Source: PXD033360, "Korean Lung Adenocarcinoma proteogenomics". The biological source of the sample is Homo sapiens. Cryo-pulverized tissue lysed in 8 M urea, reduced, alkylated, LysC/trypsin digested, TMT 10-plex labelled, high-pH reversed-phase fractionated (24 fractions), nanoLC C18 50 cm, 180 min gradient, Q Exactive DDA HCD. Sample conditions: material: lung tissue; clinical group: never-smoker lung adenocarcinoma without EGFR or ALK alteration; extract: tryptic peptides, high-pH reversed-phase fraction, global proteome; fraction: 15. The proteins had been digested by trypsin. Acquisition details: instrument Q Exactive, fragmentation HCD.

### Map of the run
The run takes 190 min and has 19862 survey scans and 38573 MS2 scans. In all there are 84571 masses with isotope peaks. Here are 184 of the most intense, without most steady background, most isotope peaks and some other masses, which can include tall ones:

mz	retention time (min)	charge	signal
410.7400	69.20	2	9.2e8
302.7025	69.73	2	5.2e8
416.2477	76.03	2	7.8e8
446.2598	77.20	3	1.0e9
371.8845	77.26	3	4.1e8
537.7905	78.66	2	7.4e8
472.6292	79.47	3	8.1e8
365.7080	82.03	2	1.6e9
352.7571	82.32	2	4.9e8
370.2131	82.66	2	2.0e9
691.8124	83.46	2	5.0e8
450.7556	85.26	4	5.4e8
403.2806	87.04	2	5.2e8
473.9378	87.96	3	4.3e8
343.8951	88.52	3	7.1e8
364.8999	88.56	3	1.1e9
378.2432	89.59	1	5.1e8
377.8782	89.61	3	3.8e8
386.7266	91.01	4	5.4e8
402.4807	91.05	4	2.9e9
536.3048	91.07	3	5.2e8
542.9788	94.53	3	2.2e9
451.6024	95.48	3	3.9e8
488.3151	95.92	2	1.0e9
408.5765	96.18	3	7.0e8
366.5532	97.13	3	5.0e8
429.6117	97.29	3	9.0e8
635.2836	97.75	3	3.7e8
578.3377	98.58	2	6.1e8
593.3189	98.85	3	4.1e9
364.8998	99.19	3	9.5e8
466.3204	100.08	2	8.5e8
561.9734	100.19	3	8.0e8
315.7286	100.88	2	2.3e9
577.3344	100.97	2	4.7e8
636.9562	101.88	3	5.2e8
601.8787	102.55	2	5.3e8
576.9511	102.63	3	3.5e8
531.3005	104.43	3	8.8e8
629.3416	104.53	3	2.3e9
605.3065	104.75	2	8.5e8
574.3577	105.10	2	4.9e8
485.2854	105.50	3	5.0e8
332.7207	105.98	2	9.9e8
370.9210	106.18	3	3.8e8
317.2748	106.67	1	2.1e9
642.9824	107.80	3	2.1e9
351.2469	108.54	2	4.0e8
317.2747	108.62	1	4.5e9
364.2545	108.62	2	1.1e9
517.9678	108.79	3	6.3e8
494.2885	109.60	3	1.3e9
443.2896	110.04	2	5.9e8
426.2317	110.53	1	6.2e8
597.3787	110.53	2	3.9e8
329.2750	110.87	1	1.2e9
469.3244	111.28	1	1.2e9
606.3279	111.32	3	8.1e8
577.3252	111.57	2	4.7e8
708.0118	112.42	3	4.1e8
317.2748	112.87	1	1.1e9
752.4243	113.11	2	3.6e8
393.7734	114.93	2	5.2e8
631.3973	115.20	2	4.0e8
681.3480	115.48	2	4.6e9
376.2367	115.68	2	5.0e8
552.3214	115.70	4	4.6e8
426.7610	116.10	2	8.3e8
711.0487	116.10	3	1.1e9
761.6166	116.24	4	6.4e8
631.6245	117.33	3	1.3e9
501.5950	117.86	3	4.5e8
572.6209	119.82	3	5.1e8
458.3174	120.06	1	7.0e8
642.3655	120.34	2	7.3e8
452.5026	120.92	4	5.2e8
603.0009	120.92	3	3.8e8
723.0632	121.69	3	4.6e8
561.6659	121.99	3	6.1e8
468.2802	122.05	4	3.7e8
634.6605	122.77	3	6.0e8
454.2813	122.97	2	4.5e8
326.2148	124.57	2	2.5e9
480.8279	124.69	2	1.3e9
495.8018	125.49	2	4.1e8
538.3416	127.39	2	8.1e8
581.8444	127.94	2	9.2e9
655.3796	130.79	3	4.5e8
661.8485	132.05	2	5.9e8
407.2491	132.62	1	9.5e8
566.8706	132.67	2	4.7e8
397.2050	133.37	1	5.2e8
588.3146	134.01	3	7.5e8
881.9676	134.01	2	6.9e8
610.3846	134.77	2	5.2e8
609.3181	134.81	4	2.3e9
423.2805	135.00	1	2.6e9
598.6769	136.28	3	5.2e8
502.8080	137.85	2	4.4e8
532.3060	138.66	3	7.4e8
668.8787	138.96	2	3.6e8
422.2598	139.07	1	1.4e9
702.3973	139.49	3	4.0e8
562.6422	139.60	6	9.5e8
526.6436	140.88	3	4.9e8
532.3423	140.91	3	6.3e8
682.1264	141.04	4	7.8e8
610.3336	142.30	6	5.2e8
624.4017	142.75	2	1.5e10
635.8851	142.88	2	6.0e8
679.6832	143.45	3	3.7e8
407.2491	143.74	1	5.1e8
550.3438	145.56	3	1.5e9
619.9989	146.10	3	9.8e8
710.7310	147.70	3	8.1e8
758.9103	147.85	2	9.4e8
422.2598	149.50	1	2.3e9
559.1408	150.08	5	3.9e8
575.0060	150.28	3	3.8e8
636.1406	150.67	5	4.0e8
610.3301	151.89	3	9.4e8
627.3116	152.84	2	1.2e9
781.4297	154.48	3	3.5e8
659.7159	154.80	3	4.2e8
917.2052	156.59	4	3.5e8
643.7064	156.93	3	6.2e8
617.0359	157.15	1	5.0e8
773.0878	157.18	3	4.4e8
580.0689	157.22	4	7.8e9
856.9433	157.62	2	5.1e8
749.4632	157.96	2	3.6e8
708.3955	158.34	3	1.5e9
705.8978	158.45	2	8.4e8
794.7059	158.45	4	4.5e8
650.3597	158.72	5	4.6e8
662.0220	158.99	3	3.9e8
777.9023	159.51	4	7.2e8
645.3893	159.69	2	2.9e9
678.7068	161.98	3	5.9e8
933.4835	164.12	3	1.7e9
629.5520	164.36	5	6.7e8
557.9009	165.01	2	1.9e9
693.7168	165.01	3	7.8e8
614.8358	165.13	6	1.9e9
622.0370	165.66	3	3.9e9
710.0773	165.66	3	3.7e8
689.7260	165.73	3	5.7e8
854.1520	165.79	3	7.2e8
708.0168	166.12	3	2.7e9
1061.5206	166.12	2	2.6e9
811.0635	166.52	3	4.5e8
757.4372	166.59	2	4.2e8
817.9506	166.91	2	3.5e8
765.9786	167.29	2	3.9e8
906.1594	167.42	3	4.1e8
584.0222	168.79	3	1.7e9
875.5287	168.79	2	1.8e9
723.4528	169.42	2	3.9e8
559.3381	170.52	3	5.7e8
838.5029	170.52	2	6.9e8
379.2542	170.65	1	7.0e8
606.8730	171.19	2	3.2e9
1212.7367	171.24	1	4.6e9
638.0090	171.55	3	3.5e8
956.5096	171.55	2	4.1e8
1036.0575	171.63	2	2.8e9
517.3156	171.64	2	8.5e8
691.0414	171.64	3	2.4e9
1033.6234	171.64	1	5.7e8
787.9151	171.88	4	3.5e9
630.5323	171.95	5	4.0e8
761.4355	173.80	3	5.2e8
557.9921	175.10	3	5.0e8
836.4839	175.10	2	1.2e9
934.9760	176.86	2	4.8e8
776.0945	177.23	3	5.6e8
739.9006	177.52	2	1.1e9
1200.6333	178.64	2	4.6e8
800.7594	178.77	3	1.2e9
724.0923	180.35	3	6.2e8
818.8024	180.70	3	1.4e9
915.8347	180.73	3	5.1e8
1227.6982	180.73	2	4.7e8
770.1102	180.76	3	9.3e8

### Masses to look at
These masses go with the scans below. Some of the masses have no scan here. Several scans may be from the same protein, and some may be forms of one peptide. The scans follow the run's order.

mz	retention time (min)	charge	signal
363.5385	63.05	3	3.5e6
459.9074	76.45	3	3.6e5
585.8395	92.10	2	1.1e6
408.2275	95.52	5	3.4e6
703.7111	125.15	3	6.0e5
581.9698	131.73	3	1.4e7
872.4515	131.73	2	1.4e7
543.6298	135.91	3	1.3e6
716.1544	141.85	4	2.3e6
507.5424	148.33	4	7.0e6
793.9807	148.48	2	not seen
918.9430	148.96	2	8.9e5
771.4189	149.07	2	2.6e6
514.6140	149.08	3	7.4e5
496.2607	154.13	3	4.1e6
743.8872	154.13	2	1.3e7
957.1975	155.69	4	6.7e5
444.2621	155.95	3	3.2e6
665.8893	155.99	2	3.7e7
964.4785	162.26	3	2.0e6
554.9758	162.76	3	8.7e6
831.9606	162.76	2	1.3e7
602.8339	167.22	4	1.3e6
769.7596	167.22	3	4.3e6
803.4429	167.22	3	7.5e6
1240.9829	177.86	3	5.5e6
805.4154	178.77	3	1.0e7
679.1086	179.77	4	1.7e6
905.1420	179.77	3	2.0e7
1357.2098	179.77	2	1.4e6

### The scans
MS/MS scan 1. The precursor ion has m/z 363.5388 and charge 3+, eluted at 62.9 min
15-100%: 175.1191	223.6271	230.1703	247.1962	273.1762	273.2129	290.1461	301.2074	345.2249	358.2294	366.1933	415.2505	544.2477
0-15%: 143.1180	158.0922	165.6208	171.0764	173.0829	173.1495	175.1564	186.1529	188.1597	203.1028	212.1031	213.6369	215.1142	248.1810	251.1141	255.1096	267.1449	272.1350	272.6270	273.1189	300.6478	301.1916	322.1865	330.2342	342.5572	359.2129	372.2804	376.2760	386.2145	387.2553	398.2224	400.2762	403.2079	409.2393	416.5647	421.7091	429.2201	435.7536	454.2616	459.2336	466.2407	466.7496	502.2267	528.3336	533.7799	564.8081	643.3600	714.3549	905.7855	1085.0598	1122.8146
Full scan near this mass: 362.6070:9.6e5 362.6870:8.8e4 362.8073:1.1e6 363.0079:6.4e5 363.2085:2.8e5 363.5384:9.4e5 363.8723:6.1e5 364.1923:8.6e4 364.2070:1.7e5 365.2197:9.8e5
Candidate peptides:
* (+229.16)-QGIDRDR (confidence 95%)
Source protein: Sushi repeat-containing protein SRPX2 (SRPX2, O60687)
Matched peaks: y1-17 = 158.0922, y1 = 175.1191, y3-17^2 = 215.1142, y3^2 = 223.6271, intact tag = 230.1703, y2-18 = 272.1350, y4-17^2 = 272.6270, y2-17 = 273.1189, y2 = 290.1461, a1 = 330.2342, b1 = 358.2294, y6^2 = 366.1933, a2 = 387.2553, b2-17 = 398.2224, b2 = 415.2505, y3-17 = 429.2201, b3 = 528.3336, y4-17 = 544.2477, b4 = 643.3600, y6-17 = 714.3549

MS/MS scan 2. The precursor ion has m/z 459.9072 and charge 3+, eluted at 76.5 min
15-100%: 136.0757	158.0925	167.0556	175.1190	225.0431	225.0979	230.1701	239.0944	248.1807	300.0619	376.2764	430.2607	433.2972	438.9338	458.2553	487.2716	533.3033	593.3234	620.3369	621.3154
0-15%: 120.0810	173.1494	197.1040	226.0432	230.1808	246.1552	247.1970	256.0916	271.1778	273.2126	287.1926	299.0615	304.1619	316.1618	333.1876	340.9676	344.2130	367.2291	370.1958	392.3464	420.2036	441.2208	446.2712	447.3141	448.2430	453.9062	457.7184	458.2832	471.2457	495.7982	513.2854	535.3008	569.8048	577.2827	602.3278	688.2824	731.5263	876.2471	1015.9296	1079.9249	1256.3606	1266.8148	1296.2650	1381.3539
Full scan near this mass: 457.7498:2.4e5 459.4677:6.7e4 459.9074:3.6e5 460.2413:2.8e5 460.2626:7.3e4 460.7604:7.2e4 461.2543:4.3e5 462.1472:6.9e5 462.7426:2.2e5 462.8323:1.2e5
Candidate peptides:
* (+229.16)-GGNYHSSLGTR (confidence 99%)
Source protein: Sushi repeat-containing protein SRPX2 (SRPX2, O60687)
Matched peaks: immonium Y = 136.0757, y1-17 = 158.0925, y1 = 175.1190, int(HS-28) = 197.1040, int(HS) = 225.0979, intact tag = 230.1701, b1 = 287.1926, y3-17 = 316.1618, y3 = 333.1876, b2 = 344.2130, y7-18^2 = 370.1958, a3 = 430.2607, y4 = 446.2712, precursor-18^3 = 453.9062, b7-18^2 = 457.7184, b3 = 458.2553, y5 = 533.3033, a4 = 593.3234, y6-18 = 602.3278, y6 = 620.3369, b4 = 621.3154

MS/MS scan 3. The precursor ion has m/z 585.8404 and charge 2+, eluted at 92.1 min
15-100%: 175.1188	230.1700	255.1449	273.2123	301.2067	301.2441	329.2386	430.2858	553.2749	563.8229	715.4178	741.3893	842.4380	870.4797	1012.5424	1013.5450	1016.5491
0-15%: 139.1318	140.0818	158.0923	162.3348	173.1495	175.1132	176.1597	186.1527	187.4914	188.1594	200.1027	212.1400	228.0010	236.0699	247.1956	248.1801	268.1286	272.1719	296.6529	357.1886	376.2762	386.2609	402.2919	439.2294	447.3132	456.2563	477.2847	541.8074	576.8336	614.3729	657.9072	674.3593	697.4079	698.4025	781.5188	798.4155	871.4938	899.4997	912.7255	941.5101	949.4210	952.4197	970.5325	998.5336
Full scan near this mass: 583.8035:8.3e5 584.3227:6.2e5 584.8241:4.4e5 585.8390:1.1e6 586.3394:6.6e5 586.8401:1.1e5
Candidate peptides:
* (+229.16)-VTPSTPSPR (confidence 95%)
Source protein: Runt-related transcription factor 3 (RUNX3, Q13761)
Matched peaks: y1-17 = 158.0923, y1 = 175.1188, intact tag = 230.1700, y2-17 = 255.1449, y2 = 272.1719, a1 = 301.2441, b1 = 329.2386, a2 = 402.2919, b2 = 430.2858, y4-17 = 439.2294, y4 = 456.2563, precursor-18^2 = 576.8336, b4 = 614.3729, b5-18 = 697.4079, b5 = 715.4178, y7 = 741.3893, y8 = 842.4380, b7 = 899.4997

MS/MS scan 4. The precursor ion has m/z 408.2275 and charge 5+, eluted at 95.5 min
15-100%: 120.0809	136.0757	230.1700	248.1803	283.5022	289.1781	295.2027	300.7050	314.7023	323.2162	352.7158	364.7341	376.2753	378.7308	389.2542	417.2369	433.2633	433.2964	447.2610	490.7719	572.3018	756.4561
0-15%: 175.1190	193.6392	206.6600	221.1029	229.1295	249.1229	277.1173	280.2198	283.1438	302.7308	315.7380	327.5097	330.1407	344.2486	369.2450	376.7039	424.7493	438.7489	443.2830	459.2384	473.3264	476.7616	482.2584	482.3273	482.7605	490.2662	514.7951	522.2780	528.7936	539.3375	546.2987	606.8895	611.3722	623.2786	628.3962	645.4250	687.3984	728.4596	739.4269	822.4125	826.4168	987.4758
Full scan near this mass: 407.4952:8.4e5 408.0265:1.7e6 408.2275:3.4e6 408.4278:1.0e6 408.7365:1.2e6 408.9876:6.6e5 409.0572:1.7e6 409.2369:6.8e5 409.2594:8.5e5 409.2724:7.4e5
Candidate peptides:
* (+229.16)-RIEQHYFEDRGK(+229.16) isolated at M+1 (confidence 99%)
Source protein: Metaxin-2 (MTX2, O75431)
Matched peaks: immonium F = 120.0809, immonium Y = 136.0757, b1^2 = 193.6392, intact tag = 230.1700, int(FE-28) = 249.1229, int(FE) = 277.1173, y3^2 = 295.2027, b3^2 = 314.7023, y4^2 = 352.7158, y1 = 376.2753, b4^2 = 378.7308, y5^2 = 417.2369, y2 = 433.2964, b5-17^2 = 438.7489, b5^2 = 447.2610, y6-17^2 = 482.2584, b2-17 = 482.3273, y6-17^2+i = 482.7605, y6^2 = 490.7719, b6^2 = 528.7936, y7^2 = 572.3018, b3-17 = 611.3722, b3 = 628.3962, y4-17 = 687.3984, a4 = 728.4596, b4-17 = 739.4269, b4 = 756.4561, b11-17^2 = 822.4125

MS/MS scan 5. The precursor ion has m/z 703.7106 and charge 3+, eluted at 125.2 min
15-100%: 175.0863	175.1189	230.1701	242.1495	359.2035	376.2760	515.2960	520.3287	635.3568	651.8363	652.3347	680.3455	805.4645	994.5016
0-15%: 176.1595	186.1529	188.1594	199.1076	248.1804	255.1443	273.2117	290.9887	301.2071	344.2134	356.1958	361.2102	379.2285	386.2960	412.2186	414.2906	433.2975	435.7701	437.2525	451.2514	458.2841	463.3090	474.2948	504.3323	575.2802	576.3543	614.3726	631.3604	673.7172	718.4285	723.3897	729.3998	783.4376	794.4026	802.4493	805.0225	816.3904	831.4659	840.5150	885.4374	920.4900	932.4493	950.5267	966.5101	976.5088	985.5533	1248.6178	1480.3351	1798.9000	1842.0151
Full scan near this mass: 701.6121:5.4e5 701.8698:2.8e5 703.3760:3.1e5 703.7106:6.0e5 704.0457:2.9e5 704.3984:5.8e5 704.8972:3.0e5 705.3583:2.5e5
Candidate peptides: no reliable match

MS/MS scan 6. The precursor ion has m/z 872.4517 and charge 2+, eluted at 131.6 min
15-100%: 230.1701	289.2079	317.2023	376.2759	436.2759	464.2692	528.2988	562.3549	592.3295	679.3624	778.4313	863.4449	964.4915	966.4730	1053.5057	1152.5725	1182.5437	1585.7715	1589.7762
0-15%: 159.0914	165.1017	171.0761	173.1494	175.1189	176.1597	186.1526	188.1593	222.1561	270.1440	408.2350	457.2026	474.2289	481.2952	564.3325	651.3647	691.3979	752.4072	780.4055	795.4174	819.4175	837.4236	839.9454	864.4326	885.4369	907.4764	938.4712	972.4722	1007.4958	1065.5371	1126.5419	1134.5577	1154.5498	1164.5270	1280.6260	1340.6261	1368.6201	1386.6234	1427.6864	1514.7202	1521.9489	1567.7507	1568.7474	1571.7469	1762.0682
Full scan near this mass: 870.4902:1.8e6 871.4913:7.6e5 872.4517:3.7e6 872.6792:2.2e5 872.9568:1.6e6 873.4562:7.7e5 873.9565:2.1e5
Candidate peptides:
* (+229.16)-SFQSTGESEWK(+229.16) (confidence 99%)
Source protein: Complement component 1 Q subcomponent-binding protein, mitochondrial (C1QBP, Q07021)
Matched peaks: immonium W = 159.0914, intact tag = 230.1701, a1 = 289.2079, b1 = 317.2023, y1 = 376.2759, a2 = 436.2759, b2 = 464.2692, y6-17^2 = 474.2289, y2 = 562.3549, a3 = 564.3325, b3 = 592.3295, a4 = 651.3647, b4 = 679.3624, y3 = 691.3979, y4 = 778.4313, b5 = 780.4055, b6-18 = 819.4175, b6 = 837.4236, precursor-18^2 = 863.4449, y5 = 907.4764, a7 = 938.4712, y6 = 964.4915, b7 = 966.4730, b8 = 1053.5057, y7 = 1065.5371, y8-18 = 1134.5577, y8 = 1152.5725, a9 = 1154.5498, b9-18 = 1164.5270, b9 = 1182.5437, y9 = 1280.6260, a10 = 1340.6261, b10 = 1368.6201, y10 = 1427.6864

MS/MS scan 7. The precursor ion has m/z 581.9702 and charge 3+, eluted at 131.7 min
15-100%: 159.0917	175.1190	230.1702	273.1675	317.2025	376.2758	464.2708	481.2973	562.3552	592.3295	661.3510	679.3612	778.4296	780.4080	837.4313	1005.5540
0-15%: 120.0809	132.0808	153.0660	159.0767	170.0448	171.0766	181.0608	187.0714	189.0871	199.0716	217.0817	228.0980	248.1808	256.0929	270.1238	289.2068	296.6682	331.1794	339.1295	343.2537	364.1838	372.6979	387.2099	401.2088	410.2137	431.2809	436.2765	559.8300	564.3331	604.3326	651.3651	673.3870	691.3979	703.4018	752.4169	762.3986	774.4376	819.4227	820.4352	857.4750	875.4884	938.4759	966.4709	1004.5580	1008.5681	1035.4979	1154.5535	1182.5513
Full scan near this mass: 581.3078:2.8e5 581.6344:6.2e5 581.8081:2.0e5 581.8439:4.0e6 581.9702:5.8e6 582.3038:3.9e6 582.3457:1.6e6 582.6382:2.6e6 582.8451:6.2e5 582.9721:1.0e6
The same neutral mass as scan 6, at another charge and at about the same time. Recurring here: that scan's b5, b6, b7, b9, y1, y2, y3 and y4.
Candidate peptides:
* (+229.16)-SFQSTGESEWK(+229.16) (confidence 99%)
Source protein: Complement component 1 Q subcomponent-binding protein, mitochondrial (C1QBP, Q07021)
Matched peaks: immonium F = 120.0809, int(TG) = 159.0767, immonium W = 159.0917, int(ST-18) = 171.0766, int(GE) = 187.0714, int(ST) = 189.0871, int(ES-18) = 199.0716, int(ES) = 217.0817, intact tag = 230.1702, y2-17^2 = 273.1675, a1 = 289.2068, b1 = 317.2025, y1 = 376.2758, a2 = 436.2765, b2 = 464.2708, y2 = 562.3552, a3 = 564.3331, b3 = 592.3295, a4 = 651.3651, b4-18 = 661.3510, y3-18 = 673.3870, b4 = 679.3612, y3 = 691.3979, a5 = 752.4169, b5-18 = 762.3986, y4 = 778.4296, b5 = 780.4080, b6-18 = 819.4227, b6 = 837.4313, a7 = 938.4759, b7 = 966.4709, b8-18 = 1035.4979, a9 = 1154.5535, b9 = 1182.5513

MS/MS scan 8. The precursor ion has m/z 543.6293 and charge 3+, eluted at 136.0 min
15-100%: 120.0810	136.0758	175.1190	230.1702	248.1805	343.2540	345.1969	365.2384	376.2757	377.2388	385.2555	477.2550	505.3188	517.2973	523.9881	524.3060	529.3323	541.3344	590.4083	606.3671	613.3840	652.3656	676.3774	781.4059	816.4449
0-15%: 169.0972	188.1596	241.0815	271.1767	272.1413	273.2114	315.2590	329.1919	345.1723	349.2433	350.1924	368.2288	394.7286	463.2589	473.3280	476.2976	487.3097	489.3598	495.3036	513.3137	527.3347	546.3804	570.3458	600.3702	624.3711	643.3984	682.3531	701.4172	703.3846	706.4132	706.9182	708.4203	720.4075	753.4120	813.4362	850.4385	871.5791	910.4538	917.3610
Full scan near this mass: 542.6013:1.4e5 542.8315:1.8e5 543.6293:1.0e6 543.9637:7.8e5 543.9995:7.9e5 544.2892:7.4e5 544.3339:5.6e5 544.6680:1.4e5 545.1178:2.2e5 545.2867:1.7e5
Candidate peptides:
* (+229.16)-LWATDHYQPLR (confidence 99%)
Source protein: Transcription initiation factor TFIID subunit 5 (TAF5, Q15542)
Matched peaks: immonium Y = 136.0758, y1 = 175.1190, intact tag = 230.1702, y2-17 = 271.1767, a1 = 315.2590, b1 = 343.2540, y3-17 = 368.2288, y3 = 385.2555, b6^2 = 477.2550, y4-18 = 495.3036, y4 = 513.3137, b2 = 529.3323, b3 = 600.3702, y5 = 676.3774, b4 = 701.4172, y6 = 813.4362, b5 = 816.4449, y7-18 = 910.4538

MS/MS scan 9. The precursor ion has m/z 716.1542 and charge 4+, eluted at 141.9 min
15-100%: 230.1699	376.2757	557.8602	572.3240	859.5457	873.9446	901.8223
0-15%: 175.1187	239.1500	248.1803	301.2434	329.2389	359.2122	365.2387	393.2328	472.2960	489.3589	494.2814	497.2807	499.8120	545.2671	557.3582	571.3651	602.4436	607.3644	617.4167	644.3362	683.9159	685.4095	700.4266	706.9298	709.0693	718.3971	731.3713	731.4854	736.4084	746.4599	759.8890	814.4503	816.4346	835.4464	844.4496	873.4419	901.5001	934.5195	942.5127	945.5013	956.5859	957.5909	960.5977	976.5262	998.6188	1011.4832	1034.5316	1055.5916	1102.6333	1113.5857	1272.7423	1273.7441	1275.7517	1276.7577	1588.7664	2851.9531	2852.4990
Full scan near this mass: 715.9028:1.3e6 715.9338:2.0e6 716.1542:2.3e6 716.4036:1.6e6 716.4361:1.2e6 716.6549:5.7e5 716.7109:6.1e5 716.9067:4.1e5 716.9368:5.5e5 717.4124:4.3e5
Candidate peptides:
* (+229.16)-YTLETRPNQEGIDVRQELLK(+229.16) isolated at M+1 (confidence 99%)
Source protein: Insulin-degrading enzyme (IDE, P14735)
Matched peaks: intact tag = 230.1699, a1 = 365.2387, y1 = 376.2757, b1 = 393.2328, y2 = 489.3589, b2 = 494.2814, b6^2 = 497.2807, y6-17^2 = 499.8120, y7^2 = 557.8602, y3 = 602.4436, b3 = 607.3644, y10^2 = 700.4266, y16^3 = 709.0693, b4-18 = 718.3971, y4 = 731.4854, b4 = 736.4084, b11^2 = 759.8890, b12^2 = 816.4346, y5 = 859.5457, b13^2 = 873.9446, y14^2 = 934.5195, b6-17 = 976.5262, y6-17 = 998.6188

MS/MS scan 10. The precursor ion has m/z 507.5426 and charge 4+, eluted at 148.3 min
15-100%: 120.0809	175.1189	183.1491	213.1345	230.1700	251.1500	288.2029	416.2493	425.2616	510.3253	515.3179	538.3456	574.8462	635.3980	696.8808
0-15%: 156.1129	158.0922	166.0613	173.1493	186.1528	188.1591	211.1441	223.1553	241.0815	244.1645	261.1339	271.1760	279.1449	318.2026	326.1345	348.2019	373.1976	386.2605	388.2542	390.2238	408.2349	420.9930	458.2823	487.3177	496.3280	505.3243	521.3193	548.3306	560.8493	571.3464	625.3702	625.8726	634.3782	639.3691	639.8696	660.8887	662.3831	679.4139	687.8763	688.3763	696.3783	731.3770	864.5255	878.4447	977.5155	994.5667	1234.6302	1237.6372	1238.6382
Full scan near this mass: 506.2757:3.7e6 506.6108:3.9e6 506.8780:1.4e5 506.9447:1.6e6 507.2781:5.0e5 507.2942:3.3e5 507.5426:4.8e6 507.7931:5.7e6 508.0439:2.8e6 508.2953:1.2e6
Candidate peptides:
* (+229.16)-WVFK(+229.16)EEDPIHLR (confidence 99%)
Source protein: Low affinity immunoglobulin gamma Fc region receptor III-B (FCGR3B, O75015) (or a close relative)
Matched peaks: immonium F = 120.0809, y1-17 = 158.0922, y1 = 175.1189, int(PI-28) = 183.1491, int(PI) = 211.1441, y3^2 = 213.1345, int(IH-28) = 223.1553, intact tag = 230.1700, int(IH) = 251.1500, y2-17 = 271.1760, y2 = 288.2029, y5^2 = 318.2026, int(PIH) = 348.2019, a1 = 388.2542, y3-17 = 408.2349, b1 = 416.2493, y3 = 425.2616, a2 = 487.3177, b4^2 = 510.3253, b2 = 515.3179, y4-17 = 521.3193, y4 = 538.3456, b5^2 = 574.8462, int(FK(+229.16)E) = 634.3782, y5 = 635.3980, b6^2 = 639.3691, b6^2+i = 639.8696, b3 = 662.3831, b7-18^2 = 687.8763, b7-18^2+i = 688.3763, b7^2 = 696.8808, int(K(+229.16)EED) = 731.3770

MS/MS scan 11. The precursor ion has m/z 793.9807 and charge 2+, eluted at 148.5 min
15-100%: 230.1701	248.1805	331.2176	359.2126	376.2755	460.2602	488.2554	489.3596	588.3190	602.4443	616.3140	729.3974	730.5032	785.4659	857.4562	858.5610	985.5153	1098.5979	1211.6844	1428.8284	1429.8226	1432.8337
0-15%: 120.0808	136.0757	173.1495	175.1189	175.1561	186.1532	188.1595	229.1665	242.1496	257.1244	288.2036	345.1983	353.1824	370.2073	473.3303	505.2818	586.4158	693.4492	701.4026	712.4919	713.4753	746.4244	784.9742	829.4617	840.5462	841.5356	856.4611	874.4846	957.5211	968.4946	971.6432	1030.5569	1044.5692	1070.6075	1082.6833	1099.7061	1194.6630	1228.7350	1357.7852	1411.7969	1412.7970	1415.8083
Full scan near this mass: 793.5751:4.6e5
Candidate peptides:
* (+229.16)-EEQLQQILK(+229.16) (confidence 99%)
Source protein: CDK-activating kinase assembly factor MAT1 (MNAT1, P51948)
Matched peaks: intact tag = 230.1701, int(QL) = 242.1496, int(QQ) = 257.1244, a1 = 331.2176, b1 = 359.2126, int(QLQ) = 370.2073, y1 = 376.2755, a2 = 460.2602, b2 = 488.2554, y2 = 489.3596, a3 = 588.3190, y3 = 602.4443, b3 = 616.3140, a4 = 701.4026, y4-18 = 712.4919, y4-17 = 713.4753, b4 = 729.3974, y4 = 730.5032, precursor-18^2 = 784.9742, precursor-17^2 = 785.4659, a5 = 829.4617, y5-17 = 841.5356, b5 = 857.4562, y5 = 858.5610, a6 = 957.5211, b6-17 = 968.4946, y6 = 971.6432, b6 = 985.5153, a7 = 1070.6075, y7-17 = 1082.6833, b7 = 1098.5979, y7 = 1099.7061, b8-17 = 1194.6630, b8 = 1211.6844, y8 = 1228.7350

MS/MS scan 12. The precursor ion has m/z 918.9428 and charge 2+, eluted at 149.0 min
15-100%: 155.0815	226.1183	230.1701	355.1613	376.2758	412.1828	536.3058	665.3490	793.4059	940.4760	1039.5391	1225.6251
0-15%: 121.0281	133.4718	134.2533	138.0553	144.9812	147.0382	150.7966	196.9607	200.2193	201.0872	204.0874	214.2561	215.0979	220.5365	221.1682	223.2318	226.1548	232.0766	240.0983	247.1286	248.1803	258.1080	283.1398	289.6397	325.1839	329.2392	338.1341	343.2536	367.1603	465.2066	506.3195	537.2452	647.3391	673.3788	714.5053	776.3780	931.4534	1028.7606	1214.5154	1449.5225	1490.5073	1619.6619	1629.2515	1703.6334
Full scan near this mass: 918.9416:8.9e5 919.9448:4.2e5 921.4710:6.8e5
Candidate peptides:
* AEGPQEWVFQEC(+57.02)K(+229.16) (confidence 99%)
Source protein: Insulin-degrading enzyme (IDE, P14735)
Matched peaks: int(GP) = 155.0815, b2 = 201.0872, int(PQ) = 226.1183, intact tag = 230.1701, b3-18 = 240.0983, b3 = 258.1080, int(GPQ) = 283.1398, b4 = 355.1613, y1 = 376.2758, int(EGPQ) = 412.1828, b5-18 = 465.2066, y2 = 536.3058, y3-18 = 647.3391, y3 = 665.3490, y4-17 = 776.3780, y4 = 793.4059, y5 = 940.4760, y6 = 1039.5391, y7 = 1225.6251

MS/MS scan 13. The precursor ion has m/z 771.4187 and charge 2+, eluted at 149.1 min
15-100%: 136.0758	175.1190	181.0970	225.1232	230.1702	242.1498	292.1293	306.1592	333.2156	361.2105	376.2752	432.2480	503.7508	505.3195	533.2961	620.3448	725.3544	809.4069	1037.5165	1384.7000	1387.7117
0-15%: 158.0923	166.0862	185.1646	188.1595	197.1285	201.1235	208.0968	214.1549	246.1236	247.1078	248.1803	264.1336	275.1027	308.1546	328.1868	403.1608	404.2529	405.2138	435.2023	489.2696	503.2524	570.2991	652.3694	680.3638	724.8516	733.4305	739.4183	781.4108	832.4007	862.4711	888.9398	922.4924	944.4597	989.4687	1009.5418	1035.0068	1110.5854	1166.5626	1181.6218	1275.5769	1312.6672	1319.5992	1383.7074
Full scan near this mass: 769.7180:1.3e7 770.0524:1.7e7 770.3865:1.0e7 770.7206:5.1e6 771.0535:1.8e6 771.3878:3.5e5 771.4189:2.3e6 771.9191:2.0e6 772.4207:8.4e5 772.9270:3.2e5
Candidate peptides:
* (+229.16)-MATFEIDEK(+229.16) (confidence 99%)
Source protein: Insulin-degrading enzyme (IDE, P14735)
Matched peaks: intact tag = 230.1702, a1 = 333.2156, b1 = 361.2105, y1 = 376.2752, a2 = 404.2529, b2 = 432.2480, y2 = 505.3195, b3 = 533.2961, y3 = 620.3448, a4 = 652.3694, b4 = 680.3638, y4 = 733.4305, a5 = 781.4108, b5 = 809.4069, y5 = 862.4711, b6 = 922.4924, y6 = 1009.5418, b7 = 1037.5165, y7 = 1110.5854, b8 = 1166.5626, y8 = 1181.6218

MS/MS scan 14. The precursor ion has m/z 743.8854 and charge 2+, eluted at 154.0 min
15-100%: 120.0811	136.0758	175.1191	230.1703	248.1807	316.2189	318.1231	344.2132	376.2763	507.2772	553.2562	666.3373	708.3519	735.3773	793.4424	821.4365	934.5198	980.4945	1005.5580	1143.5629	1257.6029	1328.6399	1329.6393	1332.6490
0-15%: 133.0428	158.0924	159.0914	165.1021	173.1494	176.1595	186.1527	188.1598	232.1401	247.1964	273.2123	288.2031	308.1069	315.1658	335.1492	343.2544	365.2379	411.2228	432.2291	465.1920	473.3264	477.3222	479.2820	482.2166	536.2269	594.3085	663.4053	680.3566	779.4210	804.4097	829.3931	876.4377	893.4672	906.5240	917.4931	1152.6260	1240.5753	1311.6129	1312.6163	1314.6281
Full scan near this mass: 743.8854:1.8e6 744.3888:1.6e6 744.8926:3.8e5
Candidate peptides:
* (+229.16)-NYSNLLAFC(+57.02)R (confidence 99%)
Source protein: Metaxin-2 (MTX2, O75431)
Matched peaks: immonium F = 120.0811, immonium C(cam) = 133.0428, immonium Y = 136.0758, y1-17 = 158.0924, y1 = 175.1191, intact tag = 230.1703, int(FC(+57.02)) = 308.1069, int(SNL) = 315.1658, a1 = 316.2189, y2-17 = 318.1231, y2 = 335.1492, b1 = 344.2132, y3-17 = 465.1920, a2 = 479.2820, y3 = 482.2166, b2 = 507.2772, y4-17 = 536.2269, y4 = 553.2562, b3 = 594.3085, y5 = 666.3373, a4 = 680.3566, b4 = 708.3519, precursor-17^2 = 735.3773, y6 = 779.4210, a5 = 793.4424, b5-17 = 804.4097, b5 = 821.4365, y7-17 = 876.4377, y7 = 893.4672, a6 = 906.5240, b6-17 = 917.4931, b6 = 934.5198, y8 = 980.4945, b7 = 1005.5580, y9 = 1143.5629, b8 = 1152.6260

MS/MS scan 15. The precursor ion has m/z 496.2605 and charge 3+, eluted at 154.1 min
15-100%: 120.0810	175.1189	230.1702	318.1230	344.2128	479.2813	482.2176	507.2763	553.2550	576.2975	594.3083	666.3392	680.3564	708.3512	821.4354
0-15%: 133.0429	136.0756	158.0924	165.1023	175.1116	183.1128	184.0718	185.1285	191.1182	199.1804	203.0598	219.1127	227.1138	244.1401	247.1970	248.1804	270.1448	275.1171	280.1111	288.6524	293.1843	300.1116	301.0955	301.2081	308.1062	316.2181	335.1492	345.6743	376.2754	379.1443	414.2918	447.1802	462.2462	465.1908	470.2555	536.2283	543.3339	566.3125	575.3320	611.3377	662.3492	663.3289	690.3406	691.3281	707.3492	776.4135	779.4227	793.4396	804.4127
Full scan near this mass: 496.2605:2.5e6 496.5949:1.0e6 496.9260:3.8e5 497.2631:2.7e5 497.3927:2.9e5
The same neutral mass as scan 14, in a different charge state and at about the same time. Recurring here: that scan's b4, b5, y1, y2, y3, y4, y5 and y6.
Candidate peptides:
* (+229.16)-NYSNLLAFC(+57.02)R (confidence 99%)
Source protein: Metaxin-2 (MTX2, O75431)
Matched peaks: immonium F = 120.0810, immonium C(cam) = 133.0429, immonium Y = 136.0756, y1-17 = 158.0924, y1 = 175.1189, int(LA) = 185.1285, int(AF-28) = 191.1182, int(AF) = 219.1127, intact tag = 230.1702, int(FC(+57.02)-28) = 280.1111, int(FC(+57.02)) = 308.1062, a1 = 316.2181, y2-17 = 318.1230, y2 = 335.1492, b1 = 344.2128, int(AFC(+57.02)) = 379.1443, y3-17 = 465.1908, a2 = 479.2813, y3 = 482.2176, b2 = 507.2763, y4-17 = 536.2283, y4 = 553.2550, a3 = 566.3125, b3-18 = 576.2975, b3 = 594.3083, y5 = 666.3392, a4 = 680.3564, b4-18 = 690.3406, b4-17 = 691.3281, b4 = 708.3512, y6 = 779.4227, a5 = 793.4396, b5-17 = 804.4127, b5 = 821.4354

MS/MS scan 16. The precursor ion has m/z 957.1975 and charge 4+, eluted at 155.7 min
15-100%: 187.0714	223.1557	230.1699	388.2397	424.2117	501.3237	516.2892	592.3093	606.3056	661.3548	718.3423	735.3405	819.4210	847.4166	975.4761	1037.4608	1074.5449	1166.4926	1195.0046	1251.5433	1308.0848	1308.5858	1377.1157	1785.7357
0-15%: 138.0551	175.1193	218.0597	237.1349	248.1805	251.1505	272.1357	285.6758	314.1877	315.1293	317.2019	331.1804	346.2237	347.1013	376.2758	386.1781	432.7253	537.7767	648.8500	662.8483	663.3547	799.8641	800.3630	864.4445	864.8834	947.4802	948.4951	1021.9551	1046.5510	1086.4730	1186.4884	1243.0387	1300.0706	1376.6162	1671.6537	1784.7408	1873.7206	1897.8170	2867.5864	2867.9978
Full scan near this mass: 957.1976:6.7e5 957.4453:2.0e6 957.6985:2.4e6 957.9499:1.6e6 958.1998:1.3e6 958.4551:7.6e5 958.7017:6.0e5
Candidate peptides:
* (+229.16)-SALC(+57.02)GEQVHILGC(+57.02)EVSEEEFREGFDSDINNR (confidence 99%)
Source protein: Elongator complex protein 5 (ELP5, Q8TE02)
Matched peaks: y1 = 175.1193, int(GE) = 187.0714, int(C(+57.02)G) = 218.0597, int(HI-28) = 223.1557, intact tag = 230.1699, int(VH) = 237.1349, int(HI) = 251.1505, y2-17 = 272.1357, int(GEQ) = 315.1293, b1 = 317.2019, int(C(+57.02)GE) = 347.1013, y3-17 = 386.1781, b2 = 388.2397, b3 = 501.3237, y4 = 516.2892, b9^2 = 606.3056, b4 = 661.3548, b10^2 = 662.8483, b10^2+i = 663.3547, y6 = 718.3423, y12^2 = 735.3405, y13^2 = 799.8641, y13^2+i = 800.3630, a6 = 819.4210, b6 = 847.4166, a7 = 947.4802, b7 = 975.4761, y17^2 = 1021.9551, y9 = 1037.4608, a8 = 1046.5510, b8 = 1074.5449, y18^2 = 1086.4730, y20-17^2 = 1186.4884, y20^2 = 1195.0046, y21-17^2 = 1243.0387, y21^2 = 1251.5433, y22^2 = 1308.0848, y22^2+i = 1308.5858, y23^2 = 1376.6162, y23^2+i = 1377.1157

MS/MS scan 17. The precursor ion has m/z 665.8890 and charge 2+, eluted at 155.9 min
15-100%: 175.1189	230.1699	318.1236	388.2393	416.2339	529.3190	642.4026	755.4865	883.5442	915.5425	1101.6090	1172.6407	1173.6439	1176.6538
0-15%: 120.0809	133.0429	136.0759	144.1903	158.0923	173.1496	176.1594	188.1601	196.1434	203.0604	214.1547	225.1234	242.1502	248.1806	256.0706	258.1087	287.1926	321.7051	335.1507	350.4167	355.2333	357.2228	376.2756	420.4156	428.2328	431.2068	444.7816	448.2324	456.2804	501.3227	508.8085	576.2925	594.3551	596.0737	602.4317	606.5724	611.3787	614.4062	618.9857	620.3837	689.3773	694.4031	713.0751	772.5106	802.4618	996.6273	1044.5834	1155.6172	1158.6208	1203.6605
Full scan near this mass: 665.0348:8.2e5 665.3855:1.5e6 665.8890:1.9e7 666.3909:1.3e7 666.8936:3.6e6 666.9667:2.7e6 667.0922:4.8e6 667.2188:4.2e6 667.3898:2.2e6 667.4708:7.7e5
Candidate peptides:
* (+229.16)-GELLLQLC(+57.02)R (confidence 99%)
Source protein: N-alpha-acetyltransferase 15, NatA auxiliary subunit (NAA15, Q9BXJ9)
Matched peaks: immonium C(cam) = 133.0429, y1-17 = 158.0923, y1 = 175.1189, int(LQ-28) = 214.1547, intact tag = 230.1699, int(LQ) = 242.1502, b1 = 287.1926, y2-17 = 318.1236, y2 = 335.1507, int(LLQ) = 355.2333, a2 = 388.2393, b2 = 416.2339, y3-17 = 431.2068, y3 = 448.2324, a3 = 501.3227, b3 = 529.3190, y4 = 576.2925, a4 = 614.4062, b4 = 642.4026, y5 = 689.3773, b5 = 755.4865, y6 = 802.4618, b6 = 883.5442, y7 = 915.5425, b7 = 996.6273, y8 = 1044.5834

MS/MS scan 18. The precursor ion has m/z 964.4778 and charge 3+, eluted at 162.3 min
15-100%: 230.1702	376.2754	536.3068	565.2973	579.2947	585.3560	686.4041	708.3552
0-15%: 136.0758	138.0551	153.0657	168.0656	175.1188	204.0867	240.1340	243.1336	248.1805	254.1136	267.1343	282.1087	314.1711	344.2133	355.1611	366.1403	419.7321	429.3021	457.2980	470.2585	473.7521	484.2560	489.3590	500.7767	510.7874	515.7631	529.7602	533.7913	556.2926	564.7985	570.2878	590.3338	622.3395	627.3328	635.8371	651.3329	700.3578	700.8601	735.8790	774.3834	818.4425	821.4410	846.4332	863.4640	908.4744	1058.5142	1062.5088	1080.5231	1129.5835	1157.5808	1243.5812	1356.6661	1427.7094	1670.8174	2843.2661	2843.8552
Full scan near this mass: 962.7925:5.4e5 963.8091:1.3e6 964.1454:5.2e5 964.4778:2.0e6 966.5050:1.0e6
Candidate peptides:
* (+229.16)-NLQTC(+57.02)M(+15.99)EVLEALYDGSLGDC(+57.02)K(+229.16) isolated at M+1 (confidence 99%)
Source protein: N-alpha-acetyltransferase 15, NatA auxiliary subunit (NAA15, Q9BXJ9)
Matched peaks: immonium Y = 136.0758, intact tag = 230.1702, int(LEA) = 314.1711, b1 = 344.2133, y1 = 376.2754, a2 = 429.3021, b2 = 457.2980, y2 = 536.3068, b3 = 585.3560, y3 = 651.3329, b4 = 686.4041, y4 = 708.3552, a5 = 818.4425, y5 = 821.4410, b5 = 846.4332, y6 = 908.4744, b7-64 = 1058.5142, y8-18 = 1062.5088, y8 = 1080.5231, b8-64 = 1157.5808, y9 = 1243.5812, y10 = 1356.6661, y11 = 1427.7094

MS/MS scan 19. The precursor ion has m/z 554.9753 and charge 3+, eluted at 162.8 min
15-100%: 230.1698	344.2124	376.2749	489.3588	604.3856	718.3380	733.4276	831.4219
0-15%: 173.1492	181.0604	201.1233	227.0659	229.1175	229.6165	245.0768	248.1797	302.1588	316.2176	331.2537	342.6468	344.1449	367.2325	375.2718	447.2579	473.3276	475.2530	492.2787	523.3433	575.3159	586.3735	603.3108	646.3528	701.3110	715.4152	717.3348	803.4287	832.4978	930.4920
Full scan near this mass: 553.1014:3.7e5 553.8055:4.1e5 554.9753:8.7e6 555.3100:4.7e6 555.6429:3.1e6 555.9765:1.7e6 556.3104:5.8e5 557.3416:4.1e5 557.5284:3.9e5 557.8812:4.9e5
Candidate peptides:
* (+229.16)-NMQDLVEDLK(+229.16) (confidence 99%)
Source protein: Keratin, type II cytoskeletal 6B (KRT6B, P04259) (or a close relative), a common contaminant
Matched peaks: int(DL-28) = 201.1233, int(ED-18) = 227.0659, int(DL) = 229.1175, intact tag = 230.1698, int(ED) = 245.0768, a1 = 316.2176, int(VED) = 344.1449, b1 = 344.2124, y1 = 376.2749, a2 = 447.2579, b2 = 475.2530, y2 = 489.3588, a3 = 575.3159, y3-18 = 586.3735, b3 = 603.3108, y3 = 604.3856, b4-17 = 701.3110, y4-18 = 715.4152, b4 = 718.3380, y4 = 733.4276, a5 = 803.4287, b5 = 831.4219, y5 = 832.4978, b6 = 930.4920

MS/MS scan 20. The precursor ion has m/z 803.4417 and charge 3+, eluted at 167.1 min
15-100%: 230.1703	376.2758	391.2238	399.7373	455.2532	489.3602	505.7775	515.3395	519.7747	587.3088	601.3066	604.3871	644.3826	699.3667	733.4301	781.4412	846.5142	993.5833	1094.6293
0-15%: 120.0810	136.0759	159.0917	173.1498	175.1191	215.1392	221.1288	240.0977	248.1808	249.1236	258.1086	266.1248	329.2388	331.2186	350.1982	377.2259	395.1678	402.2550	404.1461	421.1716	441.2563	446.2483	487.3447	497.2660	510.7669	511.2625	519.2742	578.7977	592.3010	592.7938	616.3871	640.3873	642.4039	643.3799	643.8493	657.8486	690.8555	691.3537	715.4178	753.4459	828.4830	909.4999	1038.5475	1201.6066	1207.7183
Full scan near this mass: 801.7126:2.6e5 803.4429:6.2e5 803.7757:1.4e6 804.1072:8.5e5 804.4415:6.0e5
Candidate peptides:
* (+229.16)-TALEHQEYITFLEDLK(+229.16) (confidence 99%)
Source protein: Complement component 1 Q subcomponent-binding protein, mitochondrial (C1QBP, Q07021)
Matched peaks: immonium F = 120.0810, immonium Y = 136.0759, int(IT) = 215.1392, int(TF-28) = 221.1288, intact tag = 230.1703, int(QE-18) = 240.0977, int(TF) = 249.1236, int(QE) = 258.1086, int(HQ) = 266.1248, b1 = 331.2186, y1 = 376.2758, b5^2 = 391.2238, int(EHQ) = 395.1678, b2 = 402.2550, int(QEY) = 421.1716, b6-18^2 = 446.2483, b6^2 = 455.2532, a3 = 487.3447, y2 = 489.3602, b7-18^2 = 510.7669, b7-17^2 = 511.2625, b3 = 515.3395, b7^2 = 519.7747, b8-18^2 = 592.3010, b8-17^2 = 592.7938, b8^2 = 601.3066, y3 = 604.3871, a4 = 616.3871, b4 = 644.3826, b9^2 = 657.8486, b10-18^2 = 699.3667, y4-18 = 715.4178, y4 = 733.4301, a5 = 753.4459, b5 = 781.4412, y5 = 846.5142, b6 = 909.4999, y6 = 993.5833, b7 = 1038.5475, y7 = 1094.6293, b8 = 1201.6066, y8 = 1207.7183

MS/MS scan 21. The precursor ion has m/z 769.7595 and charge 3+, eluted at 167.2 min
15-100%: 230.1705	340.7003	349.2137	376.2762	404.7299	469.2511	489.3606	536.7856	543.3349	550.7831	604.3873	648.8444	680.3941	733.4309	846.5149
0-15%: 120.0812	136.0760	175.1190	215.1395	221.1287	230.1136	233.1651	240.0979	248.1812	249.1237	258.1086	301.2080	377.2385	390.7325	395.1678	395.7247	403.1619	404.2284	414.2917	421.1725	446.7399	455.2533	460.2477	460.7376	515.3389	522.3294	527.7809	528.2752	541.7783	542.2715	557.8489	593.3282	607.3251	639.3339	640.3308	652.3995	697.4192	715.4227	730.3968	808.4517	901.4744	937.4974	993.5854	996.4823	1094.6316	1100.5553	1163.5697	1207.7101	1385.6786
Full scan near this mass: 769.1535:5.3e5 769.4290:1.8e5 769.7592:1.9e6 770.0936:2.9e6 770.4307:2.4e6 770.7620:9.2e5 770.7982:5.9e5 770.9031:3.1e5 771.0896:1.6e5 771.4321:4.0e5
Compared with scan 20, this peptide measures about 101.05 Da lighter. The two peak together, so the shorter may have broken off the longer in the ion source. Shared peaks include that scan's y1, y2, y3, y4, y5, y6, y7 and y8. Shifted by that mass, divided by the ion's charge: that scan's b2 to 301.2080 (b1 here), b3 to 414.2917 (b2 here), b4 to 543.3349 (b3 here), b5 to 680.3941 (b4 here), b5^2 to 340.7003 (b4^2 here).
Candidate peptides:
* (+229.16)-ALEHQEYITFLEDLK(+229.16) (confidence 99%)
Source protein: Complement component 1 Q subcomponent-binding protein, mitochondrial (C1QBP, Q07021)
Matched peaks: immonium F = 120.0812, immonium Y = 136.0760, int(IT) = 215.1395, int(TF-28) = 221.1287, int(QE-28) = 230.1136, intact tag = 230.1705, int(QE-18) = 240.0979, int(TF) = 249.1237, int(QE) = 258.1086, b1 = 301.2080, b4^2 = 340.7003, y1 = 376.2762, int(EHQ) = 395.1678, b5-18^2 = 395.7247, int(QEY-18) = 403.1619, b5^2 = 404.7299, b2 = 414.2917, int(QEY) = 421.1725, b6-18^2 = 460.2477, b6-17^2 = 460.7376, b6^2 = 469.2511, y2 = 489.3606, a3 = 515.3389, b7-18^2 = 541.7783, b7-17^2 = 542.2715, b3 = 543.3349, b7^2 = 550.7831, y3 = 604.3873, b8^2 = 607.3251, b9-18^2 = 648.8444, a4 = 652.3995, b4 = 680.3941, y4-18 = 715.4227, y4 = 733.4309, b5 = 808.4517, y5 = 846.5149, b6 = 937.4974, y6 = 993.5854, y7 = 1094.6316, b7 = 1100.5553, y8 = 1207.7101

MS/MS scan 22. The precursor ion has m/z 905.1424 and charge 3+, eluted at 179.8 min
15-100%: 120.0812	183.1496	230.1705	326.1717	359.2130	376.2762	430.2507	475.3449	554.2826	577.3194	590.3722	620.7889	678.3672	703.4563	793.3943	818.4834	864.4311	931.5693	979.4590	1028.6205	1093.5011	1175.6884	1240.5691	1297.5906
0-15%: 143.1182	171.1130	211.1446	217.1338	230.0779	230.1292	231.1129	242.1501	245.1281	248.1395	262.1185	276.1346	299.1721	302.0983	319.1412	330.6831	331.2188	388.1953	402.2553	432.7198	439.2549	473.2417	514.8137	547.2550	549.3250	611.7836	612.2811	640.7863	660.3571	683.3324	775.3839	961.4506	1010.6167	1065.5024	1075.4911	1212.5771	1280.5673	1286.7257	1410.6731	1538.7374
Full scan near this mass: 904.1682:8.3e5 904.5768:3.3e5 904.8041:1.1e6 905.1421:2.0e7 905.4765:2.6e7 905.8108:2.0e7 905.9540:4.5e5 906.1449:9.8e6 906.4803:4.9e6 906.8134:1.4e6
Candidate peptides:
* (+229.16)-EAFTDADNFGIQFPLDLDVK(+229.16) (confidence 99%)
Source protein: Phospholipid scramblase 1 (PLSCR1, O15162)
Matched peaks: immonium F = 120.0812, int(GI-28) = 143.1182, int(GI) = 171.1130, int(PL-28) = 183.1496, int(PL) = 211.1446, int(FP-28) = 217.1338, int(DN) = 230.0779, intact tag = 230.1705, int(IQ) = 242.1501, int(FP) = 245.1281, int(QF-28) = 248.1395, int(NF) = 262.1185, int(QF) = 276.1346, int(GIQ) = 299.1721, int(DAD) = 302.0983, int(NFG) = 319.1412, int(PLD) = 326.1717, a1 = 331.2188, b1 = 359.2130, y1 = 376.2762, a2 = 402.2553, b2 = 430.2507, int(PLDL) = 439.2549, int(FPLD) = 473.2417, y2 = 475.3449, y7^2 = 514.8137, a3 = 549.3250, int(PLDLD) = 554.2826, b3 = 577.3194, y3 = 590.3722, b4-18 = 660.3571, b4 = 678.3672, y4 = 703.4563, b5-18 = 775.3839, b5 = 793.3943, y5 = 818.4834, b6 = 864.4311, y6 = 931.5693, b7-18 = 961.4506, b7 = 979.4590, y7-18 = 1010.6167, y7 = 1028.6205, a8 = 1065.5024, b8-18 = 1075.4911, b8 = 1093.5011, y8 = 1175.6884, a9 = 1212.5771, b9 = 1240.5691, b10-17 = 1280.5673, y9-17 = 1286.7257, b10 = 1297.5906, b11 = 1410.6731, b12 = 1538.7374

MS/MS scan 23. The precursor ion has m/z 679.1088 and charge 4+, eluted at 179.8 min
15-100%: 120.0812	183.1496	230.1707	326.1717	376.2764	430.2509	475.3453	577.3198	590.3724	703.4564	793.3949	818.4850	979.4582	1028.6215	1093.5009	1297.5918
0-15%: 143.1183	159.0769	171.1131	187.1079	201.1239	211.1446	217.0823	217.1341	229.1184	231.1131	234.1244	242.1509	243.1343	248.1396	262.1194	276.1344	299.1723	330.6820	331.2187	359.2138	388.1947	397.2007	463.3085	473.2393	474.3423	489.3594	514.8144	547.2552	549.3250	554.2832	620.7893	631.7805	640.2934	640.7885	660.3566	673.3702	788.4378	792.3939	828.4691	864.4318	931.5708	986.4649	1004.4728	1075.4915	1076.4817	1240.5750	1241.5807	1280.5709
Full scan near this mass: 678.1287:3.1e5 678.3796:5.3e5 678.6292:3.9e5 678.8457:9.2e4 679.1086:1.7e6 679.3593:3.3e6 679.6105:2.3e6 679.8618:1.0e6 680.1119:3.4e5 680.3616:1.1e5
The same neutral mass as scan 22, at another charge and at about the same time. Recurring here: that scan's y1, y2, y3, y4, y5, y6, y7 and y7^2.
Candidate peptides:
* (+229.16)-EAFTDADNFGIQFPLDLDVK(+229.16) (confidence 99%)
Source protein: Phospholipid scramblase 1 (PLSCR1, O15162)
Matched peaks: immonium F = 120.0812, int(GI-28) = 143.1183, int(GI) = 171.1131, int(PL-28) = 183.1496, int(LD-28) = 201.1239, int(PL) = 211.1446, int(TD) = 217.0823, int(LD) = 229.1184, intact tag = 230.1707, int(NF-28) = 234.1244, int(IQ) = 242.1509, int(QF-28) = 248.1396, int(NF) = 262.1194, int(QF) = 276.1344, int(GIQ) = 299.1723, int(PLD) = 326.1717, a1 = 331.2187, b1 = 359.2138, y1 = 376.2764, b2 = 430.2509, int(FPLD) = 473.2393, y2 = 475.3453, y7^2 = 514.8144, a3 = 549.3250, int(PLDLD) = 554.2832, b3 = 577.3198, y3 = 590.3724, b4-18 = 660.3566, y4 = 703.4564, b5 = 793.3949, y5 = 818.4850, b6 = 864.4318, y6 = 931.5708, b7 = 979.4582, y7 = 1028.6215, b8-18 = 1075.4915, b8-17 = 1076.4817, b8 = 1093.5009, b9 = 1240.5750, b9+i = 1241.5807, b10-17 = 1280.5709, b10 = 1297.5918

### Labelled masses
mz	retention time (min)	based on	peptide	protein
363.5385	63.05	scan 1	(+229.16)-QGIDRDR	SRPX2
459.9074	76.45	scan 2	(+229.16)-GGNYHSSLGTR	SRPX2
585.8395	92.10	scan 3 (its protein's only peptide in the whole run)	(+229.16)-VTPSTPSPR	RUNX3 (rests on one peptide)
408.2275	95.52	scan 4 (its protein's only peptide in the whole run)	(+229.16)-RIEQHYFEDRGK(+229.16) isolated at M+1	MTX2 (rests on one peptide)
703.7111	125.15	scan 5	not assigned	-
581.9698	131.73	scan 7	(+229.16)-SFQSTGESEWK(+229.16)	C1QBP
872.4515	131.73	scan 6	(+229.16)-SFQSTGESEWK(+229.16)	C1QBP
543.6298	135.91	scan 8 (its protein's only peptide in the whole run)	(+229.16)-LWATDHYQPLR	TAF5 (rests on one peptide)
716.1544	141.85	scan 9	(+229.16)-YTLETRPNQEGIDVRQELLK(+229.16) isolated at M+1	IDE
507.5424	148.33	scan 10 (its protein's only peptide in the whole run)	(+229.16)-WVFK(+229.16)EEDPIHLR	FCGR3B (or a close relative) (rests on one peptide)
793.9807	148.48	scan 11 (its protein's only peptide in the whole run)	(+229.16)-EEQLQQILK(+229.16)	MNAT1 (rests on one peptide)
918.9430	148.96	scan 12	AEGPQEWVFQEC(+57.02)K(+229.16)	IDE
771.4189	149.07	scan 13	(+229.16)-MATFEIDEK(+229.16)	IDE
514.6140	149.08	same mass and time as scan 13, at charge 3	(+229.16)-MATFEIDEK(+229.16)	IDE
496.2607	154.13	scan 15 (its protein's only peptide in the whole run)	(+229.16)-NYSNLLAFC(+57.02)R	MTX2 (rests on one peptide)
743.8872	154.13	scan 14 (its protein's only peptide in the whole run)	(+229.16)-NYSNLLAFC(+57.02)R	MTX2 (rests on one peptide)
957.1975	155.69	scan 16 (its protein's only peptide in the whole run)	(+229.16)-SALC(+57.02)GEQVHILGC(+57.02)EVSEEEFREGFDSDINNR	ELP5 (rests on one peptide)
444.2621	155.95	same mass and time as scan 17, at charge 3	(+229.16)-GELLLQLC(+57.02)R	NAA15
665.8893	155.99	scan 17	(+229.16)-GELLLQLC(+57.02)R	NAA15
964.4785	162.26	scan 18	(+229.16)-NLQTC(+57.02)M(+15.99)EVLEALYDGSLGDC(+57.02)K(+229.16) isolated at M+1	NAA15
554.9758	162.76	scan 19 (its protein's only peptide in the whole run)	(+229.16)-NMQDLVEDLK(+229.16)	KRT6B (or a close relative), a contaminant (rests on one peptide)
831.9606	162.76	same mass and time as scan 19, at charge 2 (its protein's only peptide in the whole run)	(+229.16)-NMQDLVEDLK(+229.16)	KRT6B (or a close relative), a contaminant (rests on one peptide)
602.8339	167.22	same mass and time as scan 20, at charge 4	(+229.16)-TALEHQEYITFLEDLK(+229.16)	C1QBP
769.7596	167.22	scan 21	(+229.16)-ALEHQEYITFLEDLK(+229.16)	C1QBP
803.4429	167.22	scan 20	(+229.16)-TALEHQEYITFLEDLK(+229.16)	C1QBP
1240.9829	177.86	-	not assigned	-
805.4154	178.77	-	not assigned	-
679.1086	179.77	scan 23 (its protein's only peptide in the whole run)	(+229.16)-EAFTDADNFGIQFPLDLDVK(+229.16)	PLSCR1 (rests on one peptide)
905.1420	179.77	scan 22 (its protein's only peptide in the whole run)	(+229.16)-EAFTDADNFGIQFPLDLDVK(+229.16)	PLSCR1 (rests on one peptide)
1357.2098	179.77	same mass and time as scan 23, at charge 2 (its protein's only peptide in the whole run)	(+229.16)-EAFTDADNFGIQFPLDLDVK(+229.16)	PLSCR1 (rests on one peptide)

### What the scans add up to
- Scans 1 and 2: 2 peptides of Sushi repeat-containing protein SRPX2 (SRPX2, O60687). These scans cover residues 76-86 and 424-430 of its 465 residues.
- Scans 4, 14 and 15: 2 peptides of Metaxin-2 (MTX2, O75431). These scans cover residues 238-259 of its 263 residues.
- Scans 6, 7, 20 and 21: 3 peptides of Complement component 1 Q subcomponent-binding protein, mitochondrial (C1QBP, Q07021). These scans cover residues 210-220 and 261-276 of its 282 residues.
- Scans 9, 12 and 13: 3 peptides of Insulin-degrading enzyme (IDE, P14735). These scans cover residues 224-243, 403-415 and 649-657 of its 1019 residues.
- Scans 17 and 18: 2 peptides of N-alpha-acetyltransferase 15, NatA auxiliary subunit (NAA15, Q9BXJ9). These scans cover residues 231-239 and 798-818 of its 866 residues.